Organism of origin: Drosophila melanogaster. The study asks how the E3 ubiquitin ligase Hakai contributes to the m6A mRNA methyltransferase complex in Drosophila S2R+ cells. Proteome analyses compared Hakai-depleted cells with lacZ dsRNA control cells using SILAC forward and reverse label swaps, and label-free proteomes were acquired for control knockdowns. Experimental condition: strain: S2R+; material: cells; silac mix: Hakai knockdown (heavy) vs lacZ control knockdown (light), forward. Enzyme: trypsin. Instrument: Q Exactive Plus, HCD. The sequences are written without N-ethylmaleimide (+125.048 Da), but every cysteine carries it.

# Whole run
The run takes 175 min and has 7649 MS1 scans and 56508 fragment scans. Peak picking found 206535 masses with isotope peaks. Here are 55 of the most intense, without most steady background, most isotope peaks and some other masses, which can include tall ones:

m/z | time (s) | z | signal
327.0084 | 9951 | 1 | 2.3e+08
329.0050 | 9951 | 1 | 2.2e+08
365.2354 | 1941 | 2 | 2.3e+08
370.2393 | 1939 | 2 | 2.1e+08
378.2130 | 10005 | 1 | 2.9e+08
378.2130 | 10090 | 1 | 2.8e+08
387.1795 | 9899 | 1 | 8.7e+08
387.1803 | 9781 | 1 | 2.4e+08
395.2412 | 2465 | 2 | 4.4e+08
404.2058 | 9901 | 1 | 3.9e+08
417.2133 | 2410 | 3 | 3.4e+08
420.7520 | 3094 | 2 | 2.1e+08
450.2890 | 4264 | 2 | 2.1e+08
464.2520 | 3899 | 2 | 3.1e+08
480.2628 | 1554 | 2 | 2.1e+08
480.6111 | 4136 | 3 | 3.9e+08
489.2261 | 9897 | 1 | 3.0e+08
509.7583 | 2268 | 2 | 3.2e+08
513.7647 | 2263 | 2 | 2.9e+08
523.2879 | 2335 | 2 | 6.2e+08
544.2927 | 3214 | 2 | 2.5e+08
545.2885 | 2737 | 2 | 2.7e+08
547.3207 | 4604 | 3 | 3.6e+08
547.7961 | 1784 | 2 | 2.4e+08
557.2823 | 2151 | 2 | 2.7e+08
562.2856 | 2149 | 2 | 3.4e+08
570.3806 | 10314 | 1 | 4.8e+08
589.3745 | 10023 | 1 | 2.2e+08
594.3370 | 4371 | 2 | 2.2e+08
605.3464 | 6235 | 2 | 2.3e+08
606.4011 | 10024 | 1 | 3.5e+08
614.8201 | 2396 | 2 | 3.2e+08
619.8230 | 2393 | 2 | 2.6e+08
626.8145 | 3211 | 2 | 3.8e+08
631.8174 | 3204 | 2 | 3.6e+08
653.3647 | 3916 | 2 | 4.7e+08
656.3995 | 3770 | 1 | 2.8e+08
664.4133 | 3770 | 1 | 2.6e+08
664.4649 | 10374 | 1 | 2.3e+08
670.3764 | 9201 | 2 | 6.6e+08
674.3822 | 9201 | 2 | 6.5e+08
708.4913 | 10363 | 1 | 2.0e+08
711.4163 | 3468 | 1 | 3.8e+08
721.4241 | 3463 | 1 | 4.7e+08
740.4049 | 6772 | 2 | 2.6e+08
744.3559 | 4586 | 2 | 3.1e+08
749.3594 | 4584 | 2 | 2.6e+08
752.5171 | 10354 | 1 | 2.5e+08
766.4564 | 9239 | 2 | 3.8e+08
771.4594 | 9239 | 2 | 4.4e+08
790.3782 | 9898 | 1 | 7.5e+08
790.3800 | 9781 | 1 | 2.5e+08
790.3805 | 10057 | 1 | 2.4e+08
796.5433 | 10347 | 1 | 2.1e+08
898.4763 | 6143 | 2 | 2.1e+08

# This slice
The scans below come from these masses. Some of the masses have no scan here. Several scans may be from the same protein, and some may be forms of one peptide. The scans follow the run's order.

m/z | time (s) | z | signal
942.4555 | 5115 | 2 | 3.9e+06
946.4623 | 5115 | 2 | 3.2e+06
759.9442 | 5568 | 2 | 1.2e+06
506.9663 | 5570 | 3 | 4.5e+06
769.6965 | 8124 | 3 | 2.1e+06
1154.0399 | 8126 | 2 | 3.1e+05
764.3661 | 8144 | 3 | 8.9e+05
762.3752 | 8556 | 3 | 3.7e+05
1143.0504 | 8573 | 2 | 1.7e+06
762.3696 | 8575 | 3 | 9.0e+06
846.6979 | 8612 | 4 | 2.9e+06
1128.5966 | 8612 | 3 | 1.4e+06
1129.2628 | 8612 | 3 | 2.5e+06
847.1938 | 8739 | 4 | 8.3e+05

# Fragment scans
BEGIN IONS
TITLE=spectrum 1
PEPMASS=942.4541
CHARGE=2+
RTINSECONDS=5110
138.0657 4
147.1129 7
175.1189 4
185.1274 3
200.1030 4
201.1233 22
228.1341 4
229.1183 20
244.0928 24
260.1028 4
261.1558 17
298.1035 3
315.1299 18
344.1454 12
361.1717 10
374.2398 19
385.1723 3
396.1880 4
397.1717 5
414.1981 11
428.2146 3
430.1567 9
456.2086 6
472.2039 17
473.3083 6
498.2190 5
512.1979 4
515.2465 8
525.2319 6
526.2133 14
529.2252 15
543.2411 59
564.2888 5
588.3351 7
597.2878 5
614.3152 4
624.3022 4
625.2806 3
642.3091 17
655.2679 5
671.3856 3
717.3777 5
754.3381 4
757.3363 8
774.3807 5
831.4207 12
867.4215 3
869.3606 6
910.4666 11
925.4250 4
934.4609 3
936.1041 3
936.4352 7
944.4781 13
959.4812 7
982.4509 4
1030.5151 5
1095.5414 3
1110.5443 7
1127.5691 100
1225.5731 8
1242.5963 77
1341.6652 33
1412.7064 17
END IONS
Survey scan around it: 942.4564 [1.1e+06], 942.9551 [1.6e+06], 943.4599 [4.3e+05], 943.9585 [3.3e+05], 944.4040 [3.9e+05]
Peak assignments: y(10) 1127.5691; y(11) 1242.5963; b(5) 543.2411; y(12) 1341.6652; internal DQ 244.0928; a(2) 201.1233; b(2) 229.1183; y(3) 374.2398; internal DQA 315.1299; y(13) 1412.7064; y(2) 261.1558; b(4) 472.2039; b(6) 642.3091; b(5)-17 526.2133; y(7) 831.4207; b(3) 344.1454; internal DQAV 414.1981; y(11)-17 1225.5731; a(5) 515.2465; b(7) 757.3363; y(8) 959.4812; y(10)-17 1110.5443; y(5) 588.3351; y(1) 147.1129; y(4) 473.3083; b(5)-18 525.2319; internal PAQNED 655.2679; y(9) 1030.5151; y(6) 717.3777; y(10)^2 564.2888; b(6)-18 624.3022; a(6) 614.3152; b(9) 925.4250; internal QA 200.1030; internal LN 228.1341; b(6)-17 625.2806; internal IDQA 428.2146
Candidates:
1. DIDQAVDPAQNEDVLNK (very strong)

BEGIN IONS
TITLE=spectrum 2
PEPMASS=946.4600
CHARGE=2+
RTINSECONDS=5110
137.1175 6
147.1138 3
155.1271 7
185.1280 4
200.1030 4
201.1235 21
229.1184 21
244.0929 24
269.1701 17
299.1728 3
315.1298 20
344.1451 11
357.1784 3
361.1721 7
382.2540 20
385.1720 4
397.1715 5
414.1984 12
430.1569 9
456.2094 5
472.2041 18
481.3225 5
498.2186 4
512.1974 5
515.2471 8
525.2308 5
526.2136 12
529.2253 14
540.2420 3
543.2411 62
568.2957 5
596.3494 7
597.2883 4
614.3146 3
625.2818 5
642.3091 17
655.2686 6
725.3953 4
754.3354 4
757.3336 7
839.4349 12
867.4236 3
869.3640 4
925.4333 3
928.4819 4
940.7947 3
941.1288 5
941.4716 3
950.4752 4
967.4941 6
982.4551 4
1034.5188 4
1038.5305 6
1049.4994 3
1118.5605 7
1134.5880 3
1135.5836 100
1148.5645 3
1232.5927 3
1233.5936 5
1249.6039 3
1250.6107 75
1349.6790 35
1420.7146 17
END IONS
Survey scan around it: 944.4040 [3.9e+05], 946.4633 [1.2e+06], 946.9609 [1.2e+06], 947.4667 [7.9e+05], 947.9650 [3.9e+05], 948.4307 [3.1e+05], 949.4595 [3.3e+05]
Compared with scan 1, the neutral mass is about 8.01 Da heavier. Recurring here: scan 1's b(2), b(3), b(4), b(5), b(6), b(7) and b(9). Moved by the same mass: that scan's y(1) to 155.1271, y(2) to 269.1701, y(3) to 382.2540, y(4) to 481.3225, y(5) to 596.3494.
Peak assignments: y(10) 1135.5836; y(11) 1250.6107; b(5) 543.2411; y(12) 1349.6790; internal DQ 244.0929; b(2) 229.1184; a(2) 201.1235; internal DQA 315.1298; y(3) 382.2540; b(4) 472.2041; y(13) 1420.7146; b(6) 642.3091; y(2) 269.1701; y(7) 839.4349; b(5)-17 526.2136; internal DQAV 414.1984; b(3) 344.1451; a(5) 515.2471; b(7) 757.3336; y(10)-17 1118.5605; y(1) 155.1271; y(5) 596.3494; y(9) 1038.5305; y(8) 967.4941; y(1)-18 137.1175; internal PAQNED 655.2686; y(4) 481.3225; b(6)-17 625.2818; y(11)-17 1233.5936; b(5)-18 525.2308; y(10)^2 568.2957; y(8)-17 950.4752; internal QA 200.1030; y(6) 725.3953; internal PAQNE 540.2420; y(11)-18 1232.5927; b(9) 925.4333; a(6) 614.3146; internal QAV 299.1728; internal IDQ 357.1784
Candidates:
1. DIDQAVDPAQNEDVLNK[+8.0142] (very strong)

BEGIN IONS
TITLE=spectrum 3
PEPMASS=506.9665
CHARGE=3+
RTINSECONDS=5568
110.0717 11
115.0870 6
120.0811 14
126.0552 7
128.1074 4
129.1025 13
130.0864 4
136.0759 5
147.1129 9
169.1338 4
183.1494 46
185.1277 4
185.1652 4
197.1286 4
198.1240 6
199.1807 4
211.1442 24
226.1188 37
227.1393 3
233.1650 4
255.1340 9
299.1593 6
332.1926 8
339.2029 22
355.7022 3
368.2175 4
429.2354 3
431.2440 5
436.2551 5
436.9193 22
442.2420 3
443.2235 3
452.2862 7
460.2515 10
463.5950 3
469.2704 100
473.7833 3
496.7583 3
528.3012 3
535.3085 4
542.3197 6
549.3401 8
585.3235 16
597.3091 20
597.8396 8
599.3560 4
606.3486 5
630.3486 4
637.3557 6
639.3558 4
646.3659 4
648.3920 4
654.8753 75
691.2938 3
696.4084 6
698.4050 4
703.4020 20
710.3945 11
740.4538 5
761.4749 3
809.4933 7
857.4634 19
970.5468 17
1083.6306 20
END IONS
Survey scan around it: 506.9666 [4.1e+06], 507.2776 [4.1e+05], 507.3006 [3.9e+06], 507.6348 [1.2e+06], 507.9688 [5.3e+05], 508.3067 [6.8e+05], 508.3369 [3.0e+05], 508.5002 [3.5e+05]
Peak assignments: y(12)^3 469.2704; y(11)^2 654.8753; a(2) 183.1494; internal PQ 226.1188; b(2) 211.1442; internal PQL 339.2029; y(11)^3 436.9193; y(5) 597.3091; y(12)^2 703.4020; y(9) 1083.6306; y(7) 857.4634; y(8) 970.5468; immonium F 120.0811; y(1)-18 129.1025; immonium H 110.0717; y(6) 710.3945; y(4) 460.2515; y(1) 147.1129; b(5) 549.3401; y(3) 332.1926; y(10)-17^2 597.8396; internal PQLL 452.2862; b(7) 809.4933; internal PPQLLF 696.4084; y(5)^2 299.1593; internal PQ-28 198.1240; y(9)^2 542.3197; b(4) 436.2551; y(10)^2 606.3486; y(1)-17 130.0864; y(11)-17^2 646.3659; internal PQLLF 599.3560; y(7)^2 429.2354; y(4)-17 443.2235; y(4)-18 442.2420; y(6)^2 355.7022
Candidates:
1. LPPQLLFIHQGQK (very strong)

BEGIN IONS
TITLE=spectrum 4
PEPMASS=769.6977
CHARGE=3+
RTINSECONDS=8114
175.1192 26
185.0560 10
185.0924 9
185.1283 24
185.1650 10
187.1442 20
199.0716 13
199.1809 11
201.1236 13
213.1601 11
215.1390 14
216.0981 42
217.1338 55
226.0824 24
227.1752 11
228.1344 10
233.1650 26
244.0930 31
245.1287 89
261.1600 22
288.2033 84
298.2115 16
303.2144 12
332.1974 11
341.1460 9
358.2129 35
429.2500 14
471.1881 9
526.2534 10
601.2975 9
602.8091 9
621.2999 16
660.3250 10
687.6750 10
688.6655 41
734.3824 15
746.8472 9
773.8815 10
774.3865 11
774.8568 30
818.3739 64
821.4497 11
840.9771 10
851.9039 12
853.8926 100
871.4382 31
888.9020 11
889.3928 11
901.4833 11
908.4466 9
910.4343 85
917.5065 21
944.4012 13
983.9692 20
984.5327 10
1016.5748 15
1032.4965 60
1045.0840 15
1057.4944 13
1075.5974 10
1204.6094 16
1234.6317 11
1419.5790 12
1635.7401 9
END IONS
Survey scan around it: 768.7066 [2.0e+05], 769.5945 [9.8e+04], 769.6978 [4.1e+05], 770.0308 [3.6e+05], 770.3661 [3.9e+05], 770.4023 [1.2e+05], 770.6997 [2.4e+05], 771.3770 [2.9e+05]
Peak assignments: y(15)^2 853.8926; internal PF 245.1287; y(16)^2 910.4343; y(2) 288.2033; y(14)^2 818.3739; y(18)^2 1032.4965; internal PF-28 217.1338; a(2) 216.0981; y(18)^3 688.6655; internal PFI 358.2129; y(6) 871.4382; b(2) 244.0930; y(13)^2 774.8568; y(1) 175.1192; internal FI-28 233.1650; internal IA 185.1283; b(2)-18 226.0824; internal FI 261.1600; y(17)^2 983.9692; y(9) 1204.6094; y(4) 621.2999; y(5) 734.3824; internal PFIA 429.2500; internal FIA 332.1974; y(10)^2 660.3250; y(7) 984.5327; b(3) 341.1460; y(14) 1635.7401; y(9)^2 602.8091; b(5) 601.2975; b(4)-17 471.1881
Candidates:
1. NEPFIASGGDDGYLHIW[+31.9898]DLR (strong)

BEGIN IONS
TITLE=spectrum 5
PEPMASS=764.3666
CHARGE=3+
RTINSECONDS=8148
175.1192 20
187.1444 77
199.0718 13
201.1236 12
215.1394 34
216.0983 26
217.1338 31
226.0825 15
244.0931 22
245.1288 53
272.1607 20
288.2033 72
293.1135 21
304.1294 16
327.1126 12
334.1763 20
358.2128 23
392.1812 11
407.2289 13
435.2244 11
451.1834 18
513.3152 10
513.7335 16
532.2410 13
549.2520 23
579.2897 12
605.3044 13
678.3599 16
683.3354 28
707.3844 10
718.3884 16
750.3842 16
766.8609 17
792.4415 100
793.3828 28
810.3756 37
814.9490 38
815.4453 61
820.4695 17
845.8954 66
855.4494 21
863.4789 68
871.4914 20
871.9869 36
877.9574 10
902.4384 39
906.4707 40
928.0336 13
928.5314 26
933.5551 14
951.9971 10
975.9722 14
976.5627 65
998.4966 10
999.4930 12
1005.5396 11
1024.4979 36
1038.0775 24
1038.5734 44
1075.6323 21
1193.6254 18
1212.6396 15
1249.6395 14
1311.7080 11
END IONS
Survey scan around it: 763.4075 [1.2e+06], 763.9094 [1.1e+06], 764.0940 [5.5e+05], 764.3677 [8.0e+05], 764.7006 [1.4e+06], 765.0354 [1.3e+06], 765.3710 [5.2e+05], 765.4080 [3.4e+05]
Compared with scan 4, this peptide measures about 15.99 Da lighter. Recurring here: that scan's b(2), y(1) and y(2). Shifted by that mass, divided by the ion's charge: scan 4's y(4) to 605.3044, y(5) to 718.3884, y(6) to 855.4494, y(13)^2 to 766.8609, y(14)^2 to 810.3756.
Peak assignments: y(2) 288.2033; y(15)^2 845.8954; y(16)^2 902.4384; y(14)^2 810.3756; y(18)^2 1024.4979; y(18)^3 683.3354; a(2) 216.0983; internal PFI 358.2128; b(2) 244.0931; y(6) 855.4494; internal IAS 272.1607; internal GYL 334.1763; y(1) 175.1192; y(13)^2 766.8609; y(5) 718.3884; b(2)-18 226.0825; y(17)^2 975.9722; y(4) 605.3044
Candidates:
1. NEPFIASGGDDGYLHIW[+15.9949]DLR (moderate)

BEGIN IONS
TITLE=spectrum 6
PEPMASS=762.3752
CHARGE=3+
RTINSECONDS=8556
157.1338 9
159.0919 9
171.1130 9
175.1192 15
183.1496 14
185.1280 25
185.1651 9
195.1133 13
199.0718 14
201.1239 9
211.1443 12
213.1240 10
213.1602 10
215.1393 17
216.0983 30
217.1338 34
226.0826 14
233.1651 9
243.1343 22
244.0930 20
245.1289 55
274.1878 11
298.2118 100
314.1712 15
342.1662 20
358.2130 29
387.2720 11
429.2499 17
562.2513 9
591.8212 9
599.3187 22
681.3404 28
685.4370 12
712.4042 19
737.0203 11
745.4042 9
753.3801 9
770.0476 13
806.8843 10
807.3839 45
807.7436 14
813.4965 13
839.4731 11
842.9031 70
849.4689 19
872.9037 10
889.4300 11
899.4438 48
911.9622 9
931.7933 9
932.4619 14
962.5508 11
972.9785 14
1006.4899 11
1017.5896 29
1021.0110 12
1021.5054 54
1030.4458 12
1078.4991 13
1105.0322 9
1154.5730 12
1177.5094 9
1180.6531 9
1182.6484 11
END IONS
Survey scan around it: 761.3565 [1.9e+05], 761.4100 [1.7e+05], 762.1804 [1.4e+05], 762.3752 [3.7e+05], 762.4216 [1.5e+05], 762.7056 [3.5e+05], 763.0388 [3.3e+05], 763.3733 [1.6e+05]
Against scan 4, this peptide measures about 21.97 Da lighter. The peaks in common include scan 4's b(2). Moved by the same mass, divided by the ion's charge: that scan's y(4) to 599.3187, y(5) to 712.4042, y(6) to 849.4689, y(7) to 962.5508, y(9)^2 to 591.8212.
Peak assignments: y(2) 298.2118; y(15)^2 842.9031; internal PF 245.1289; y(18)^2 1021.5054; y(16)^2 899.4438; y(14)^2 807.3839; internal PF-28 217.1338; a(2) 216.0983; internal PFI 358.2130; y(18)^3 681.3404; y(1) 185.1280; y(4) 599.3187; b(2) 244.0930; y(5) 712.4042; y(6) 849.4689; internal PFIA 429.2499; b(2)-18 226.0826; y(17)^2 972.9785; y(7) 962.5508; y(9)^2 591.8212; immonium W 159.0919
Candidates:
1. NEPFIASGGDDGYLHIWDLR[+10.0083] (strong)

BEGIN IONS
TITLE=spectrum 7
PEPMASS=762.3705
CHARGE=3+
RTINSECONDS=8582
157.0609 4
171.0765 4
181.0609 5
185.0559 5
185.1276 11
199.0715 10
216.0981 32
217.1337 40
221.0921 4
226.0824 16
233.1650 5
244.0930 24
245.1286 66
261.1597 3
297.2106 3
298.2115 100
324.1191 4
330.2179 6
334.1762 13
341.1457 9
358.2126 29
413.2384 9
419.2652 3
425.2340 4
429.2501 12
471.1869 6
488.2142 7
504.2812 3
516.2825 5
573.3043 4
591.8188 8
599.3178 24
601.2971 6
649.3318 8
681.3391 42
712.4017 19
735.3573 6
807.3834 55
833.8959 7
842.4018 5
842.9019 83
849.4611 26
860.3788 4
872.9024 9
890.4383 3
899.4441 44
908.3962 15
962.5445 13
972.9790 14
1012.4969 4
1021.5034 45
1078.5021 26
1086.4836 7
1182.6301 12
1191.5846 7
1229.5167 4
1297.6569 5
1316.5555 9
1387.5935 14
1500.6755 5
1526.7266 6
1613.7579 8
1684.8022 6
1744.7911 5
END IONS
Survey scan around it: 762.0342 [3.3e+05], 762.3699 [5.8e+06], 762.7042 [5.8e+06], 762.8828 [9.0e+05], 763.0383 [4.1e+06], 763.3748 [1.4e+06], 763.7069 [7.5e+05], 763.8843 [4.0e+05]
Same precursor as scan 6 and at about the same time. Shared peaks include scan 6's y(7), y(9)^2, y(14)^2, y(15)^2, y(16)^2, y(17)^2, y(18)^2 and y(18)^3.
Peak assignments: y(2) 298.2115; y(15)^2 842.9019; internal PF 245.1286; y(14)^2 807.3834; y(18)^2 1021.5034; y(16)^2 899.4441; y(18)^3 681.3391; internal PF-28 217.1337; a(2) 216.0981; internal PFI 358.2126; y(6) 849.4611; y(4) 599.3178; b(2) 244.0930; y(5) 712.4017; b(2)-18 226.0824; y(17)^2 972.9790; internal GYL 334.1762; y(7) 962.5445; internal PFIA 429.2501; y(9) 1182.6301; y(1) 185.1276; y(3) 413.2384; b(3) 341.1457; y(14) 1613.7579; y(9)^2 591.8188; y(10)^2 649.3318; b(4) 488.2142; y(15)-18^2 833.8959; y(12)^2 735.3573; y(15) 1684.8022; y(13) 1526.7266; b(4)-17 471.1869; b(5) 601.2971; internal FI-28 233.1650; y(10) 1297.6569; internal PFIAS 516.2825; y(6)^2 425.2340; internal GY 221.0921; a(5) 573.3043; b(3)-17 324.1191; y(18)-18^2 1012.4969; y(16)-18^2 890.4383; internal FI 261.1597
Candidates:
1. NEPFIASGGDDGYLHIWDLR[+10.0083] (very strong)

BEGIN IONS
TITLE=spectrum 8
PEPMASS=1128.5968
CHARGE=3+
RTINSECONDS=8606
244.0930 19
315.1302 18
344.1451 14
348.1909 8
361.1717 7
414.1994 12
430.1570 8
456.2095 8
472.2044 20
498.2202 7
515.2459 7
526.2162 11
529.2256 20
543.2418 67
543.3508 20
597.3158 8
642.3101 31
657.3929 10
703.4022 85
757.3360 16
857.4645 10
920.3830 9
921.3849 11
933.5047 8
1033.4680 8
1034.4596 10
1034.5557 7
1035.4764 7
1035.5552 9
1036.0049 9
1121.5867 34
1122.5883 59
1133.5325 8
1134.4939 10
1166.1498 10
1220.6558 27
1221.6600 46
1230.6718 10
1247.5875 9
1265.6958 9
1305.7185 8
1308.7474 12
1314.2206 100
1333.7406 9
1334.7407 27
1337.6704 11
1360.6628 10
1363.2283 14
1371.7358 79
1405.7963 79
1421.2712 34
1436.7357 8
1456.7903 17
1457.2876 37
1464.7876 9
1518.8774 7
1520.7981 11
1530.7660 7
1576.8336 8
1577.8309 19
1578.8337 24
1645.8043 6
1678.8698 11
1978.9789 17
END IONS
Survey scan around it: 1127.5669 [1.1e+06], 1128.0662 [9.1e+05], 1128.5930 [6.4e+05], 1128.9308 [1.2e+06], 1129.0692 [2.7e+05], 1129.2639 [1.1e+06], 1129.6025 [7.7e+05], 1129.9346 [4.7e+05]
Compared with scan 1, the neutral mass is about 1499.87 Da heavier. Shared peaks include scan 1's b(3), b(4), b(5), b(6) and b(7). Shifted by that mass, divided by the ion's charge: scan 1's y(10)^2 to 1314.2206 (y(23)^2 here).
Peak assignments: y(23)^2 1314.2206; y(12)^2 703.4022; y(12) 1405.7963; y(24)^2 1371.7358; b(5) 543.2418; precursor-18^3 1122.5883; y(21)-17^2 1221.6600; y(26)^2 iso1 1457.2876; y(25)^2 1421.2712; b(6) 642.3101; b(4) 472.2044; internal DQ 244.0930; internal DQA 315.1302; y(26)^2 1456.7903; b(18) 1978.9789; b(7) 757.3360; y(24)-17^2 1363.2283; b(3) 344.1451; internal DQAV 414.1994; y(11) 1308.7474; b(5)-17 526.2162; y(20)^2 1166.1498; y(7) 857.4645; y(22)^2 1265.6958; y(23)-17^2 1305.7185; y(5) 597.3158; a(5) 515.2459; b(10)-18 1035.4764; y(13) 1518.8774
Candidates:
1. DIDQAVDPAQNEDVLNKLPPQLLFIHQGQK (strong)
Probable second peptide in the scan: LAYCTGGEIVSTFENPSLVK, charge 2, m/z 1127.06; its peaks: b(3) 348.1909; y(5) 543.3508; y(6) 657.3929; b(8) 920.3830; y(8) 933.5047; b(9) 1033.4680; y(9) 1034.5557; y(10) 1121.5867; y(11) 1220.6558; y(12) 1333.7406; y(15) 1576.8336

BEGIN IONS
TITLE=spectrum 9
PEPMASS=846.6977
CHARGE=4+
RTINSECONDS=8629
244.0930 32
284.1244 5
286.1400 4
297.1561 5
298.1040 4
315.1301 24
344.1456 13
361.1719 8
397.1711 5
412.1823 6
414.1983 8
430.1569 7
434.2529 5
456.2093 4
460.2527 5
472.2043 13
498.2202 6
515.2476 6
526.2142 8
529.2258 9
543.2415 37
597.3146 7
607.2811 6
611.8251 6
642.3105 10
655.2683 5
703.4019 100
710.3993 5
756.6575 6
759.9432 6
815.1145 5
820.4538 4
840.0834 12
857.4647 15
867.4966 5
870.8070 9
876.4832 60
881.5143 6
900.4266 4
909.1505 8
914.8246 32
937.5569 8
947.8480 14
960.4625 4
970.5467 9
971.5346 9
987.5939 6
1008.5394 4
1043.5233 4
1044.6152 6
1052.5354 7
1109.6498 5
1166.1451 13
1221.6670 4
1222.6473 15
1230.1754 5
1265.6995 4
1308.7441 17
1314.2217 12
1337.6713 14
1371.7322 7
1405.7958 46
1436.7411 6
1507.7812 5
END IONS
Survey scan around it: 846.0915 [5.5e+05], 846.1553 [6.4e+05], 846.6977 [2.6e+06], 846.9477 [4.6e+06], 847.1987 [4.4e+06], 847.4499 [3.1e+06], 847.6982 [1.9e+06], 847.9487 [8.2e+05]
Same neutral mass as scan 8, at another charge and at about the same time. Recurring here: scan 8's y(7), y(11), y(12), y(12)^2, y(20)^2, y(22)^2, y(23)^2 and y(24)^2.
Peak assignments: y(12)^2 703.4019; y(23)^3 876.4832; y(12) 1405.7958; b(5) 543.2415; y(24)^3 914.8246; internal DQ 244.0930; internal DQA 315.1301; y(11) 1308.7441; y(7) 857.4647; y(25)^3 947.8480; b(3) 344.1456; y(20)^2 1166.1451; b(4) 472.2043; y(23)^2 1314.2217; b(6) 642.3105; y(26)^3 971.5346; y(8) 970.5467; internal DQAV 414.1983; y(16)^2 937.5569; b(5)-17 526.2142; y(24)^2 1371.7322; y(5) 597.3146; a(5) 515.2476; y(13)^2 759.9432; internal DPAQ 412.1823; internal PAQNED 655.2683; y(21)^2 1230.1754; y(4) 460.2527; y(6) 710.3993; internal PAQ 297.1561; internal DPA 284.1244; y(22)^2 1265.6995; y(21)-17^2 1221.6670; internal AVD 286.1400; y(21)^3 820.4538
Candidates:
1. DIDQAVDPAQNEDVLNKLPPQLLFIHQGQK (very strong)

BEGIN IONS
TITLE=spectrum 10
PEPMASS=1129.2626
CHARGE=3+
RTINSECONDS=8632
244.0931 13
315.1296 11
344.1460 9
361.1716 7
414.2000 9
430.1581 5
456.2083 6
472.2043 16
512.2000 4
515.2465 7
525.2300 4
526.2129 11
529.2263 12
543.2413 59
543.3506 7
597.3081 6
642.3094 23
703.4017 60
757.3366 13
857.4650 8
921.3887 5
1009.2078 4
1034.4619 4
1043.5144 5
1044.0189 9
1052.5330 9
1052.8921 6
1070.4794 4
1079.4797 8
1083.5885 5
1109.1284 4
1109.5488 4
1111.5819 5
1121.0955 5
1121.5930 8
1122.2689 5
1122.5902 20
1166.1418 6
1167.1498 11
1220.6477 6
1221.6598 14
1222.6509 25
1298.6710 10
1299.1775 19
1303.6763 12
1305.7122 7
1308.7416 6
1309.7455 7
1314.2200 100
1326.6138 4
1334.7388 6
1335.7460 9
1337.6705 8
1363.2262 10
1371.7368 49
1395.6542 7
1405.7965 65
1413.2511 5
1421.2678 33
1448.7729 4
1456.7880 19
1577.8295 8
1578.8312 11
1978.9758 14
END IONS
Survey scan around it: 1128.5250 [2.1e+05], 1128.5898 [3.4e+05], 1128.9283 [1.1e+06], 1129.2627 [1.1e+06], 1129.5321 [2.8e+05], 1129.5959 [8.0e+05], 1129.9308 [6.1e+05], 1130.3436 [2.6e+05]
Peak assignments: y(23)^2 1314.2200; y(12) 1405.7965; y(12)^2 703.4017; b(5) 543.2413; y(24)^2 1371.7368; y(25)^2 1421.2678; b(6) 642.3094; precursor-18^3 1122.5902; y(26)^2 1456.7880; b(4) 472.2043; b(18) 1978.9758; y(21)-17^2 1221.6598; b(7) 757.3366; internal DQ 244.0931; internal DQA 315.1296; b(5)-17 526.2129; y(24)-17^2 1363.2262; internal DQAV 414.2000; b(3) 344.1460; y(7) 857.4650; y(11) iso1 1309.7455; y(23)-17^2 1305.7122; a(5) 515.2465; y(20)^2 1166.1418; y(11) 1308.7416; y(5) 597.3081; y(19)^2 1109.1284; b(5)-18 525.2300
Candidates:
1. DIDQAVDPAQNEDVLNKLPPQLLFIHQGQK with an M+2 precursor (strong)

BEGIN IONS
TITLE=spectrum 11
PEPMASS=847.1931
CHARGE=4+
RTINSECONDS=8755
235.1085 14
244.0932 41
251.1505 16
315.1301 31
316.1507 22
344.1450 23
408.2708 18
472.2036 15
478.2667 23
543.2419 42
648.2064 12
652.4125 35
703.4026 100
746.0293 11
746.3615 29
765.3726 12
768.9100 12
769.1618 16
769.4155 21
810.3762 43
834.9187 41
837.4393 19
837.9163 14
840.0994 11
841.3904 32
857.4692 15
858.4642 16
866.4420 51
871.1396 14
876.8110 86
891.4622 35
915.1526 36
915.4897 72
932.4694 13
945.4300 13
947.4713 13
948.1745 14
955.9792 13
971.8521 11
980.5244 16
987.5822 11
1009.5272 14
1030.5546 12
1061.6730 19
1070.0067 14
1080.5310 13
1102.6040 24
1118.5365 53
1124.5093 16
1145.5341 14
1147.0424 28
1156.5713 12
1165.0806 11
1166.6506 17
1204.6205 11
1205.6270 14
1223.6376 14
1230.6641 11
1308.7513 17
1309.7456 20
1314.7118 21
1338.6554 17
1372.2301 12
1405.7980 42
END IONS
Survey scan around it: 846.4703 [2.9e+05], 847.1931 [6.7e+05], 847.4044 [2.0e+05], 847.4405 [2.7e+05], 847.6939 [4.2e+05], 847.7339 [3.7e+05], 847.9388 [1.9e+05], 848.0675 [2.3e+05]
Peak assignments: y(12)^2 703.4026; y(23)^3 876.8110; y(24)^3 iso1 915.4897; b(5) 543.2419; y(12) 1405.7980; y(24)^3 915.1526; internal DQA 315.1301; b(3) 344.1450; a(3) 316.1507; y(23)^2 1314.7118; y(11) iso1 1309.7456; y(11) 1308.7513; y(20)^2 1166.6506; b(4) 472.2036; y(7) 857.4692; y(25)^3 948.1745; y(24)^2 1372.2301; y(17)^2 987.5822; y(21)^2 1230.6641; y(26)^3 971.8521
Candidates:
1. DIDQAVDPAQNEDVLN[+0.9840]KLPPQLLFIHQGQK with an M+1 precursor (moderate)
2. DIDQAVDPAQN[+0.9840]EDVLNKLPPQLLFIHQGQK with an M+1 precursor (very weak)

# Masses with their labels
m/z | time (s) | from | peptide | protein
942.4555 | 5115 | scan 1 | DIDQAVDPAQNEDVLNK | Glutamate-rich WD repeat-containing protein 1 (Q8SYL1)
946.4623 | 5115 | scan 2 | DIDQAVDPAQNEDVLNK[+8.0142] | Glutamate-rich WD repeat-containing protein 1 (Q8SYL1)
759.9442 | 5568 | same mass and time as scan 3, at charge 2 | LPPQLLFIHQGQK | Glutamate-rich WD repeat-containing protein 1 (Q8SYL1)
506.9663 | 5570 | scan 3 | LPPQLLFIHQGQK | Glutamate-rich WD repeat-containing protein 1 (Q8SYL1)
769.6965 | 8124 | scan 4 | NEPFIASGGDDGYLHIW[+31.9898]DLR | Glutamate-rich WD repeat-containing protein 1 (Q8SYL1)
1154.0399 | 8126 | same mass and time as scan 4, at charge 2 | NEPFIASGGDDGYLHIW[+31.9898]DLR | Glutamate-rich WD repeat-containing protein 1 (Q8SYL1)
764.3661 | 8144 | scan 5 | NEPFIASGGDDGYLHIW[+15.9949]DLR (uncertain) | Glutamate-rich WD repeat-containing protein 1 (Q8SYL1), if the peptide is right
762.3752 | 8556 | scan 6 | NEPFIASGGDDGYLHIWDLR[+10.0083] | Glutamate-rich WD repeat-containing protein 1 (Q8SYL1)
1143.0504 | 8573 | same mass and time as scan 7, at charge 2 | NEPFIASGGDDGYLHIWDLR[+10.0083] | Glutamate-rich WD repeat-containing protein 1 (Q8SYL1)
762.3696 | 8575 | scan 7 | NEPFIASGGDDGYLHIWDLR[+10.0083] | Glutamate-rich WD repeat-containing protein 1 (Q8SYL1)
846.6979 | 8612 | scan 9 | DIDQAVDPAQNEDVLNKLPPQLLFIHQGQK | Glutamate-rich WD repeat-containing protein 1 (Q8SYL1)
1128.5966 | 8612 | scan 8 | DIDQAVDPAQNEDVLNKLPPQLLFIHQGQK | Glutamate-rich WD repeat-containing protein 1 (Q8SYL1)
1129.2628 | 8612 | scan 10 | DIDQAVDPAQNEDVLNKLPPQLLFIHQGQK with an M+2 precursor | Glutamate-rich WD repeat-containing protein 1 (Q8SYL1)
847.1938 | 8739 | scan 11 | DIDQAVDPAQNEDVLN[+0.9840]KLPPQLLFIHQGQK with an M+1 precursor (uncertain) | Glutamate-rich WD repeat-containing protein 1 (Q8SYL1)

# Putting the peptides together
- Scans 1, 2, 3, 4, 6, 7, 8, 9, 10 and 11: 4 peptides of Glutamate-rich WD repeat-containing protein 1 (l(2)09851, Q8SYL1). These scans cover residues 327-346 and 396-425 of its 456 residues. Scan 5 may belong here too.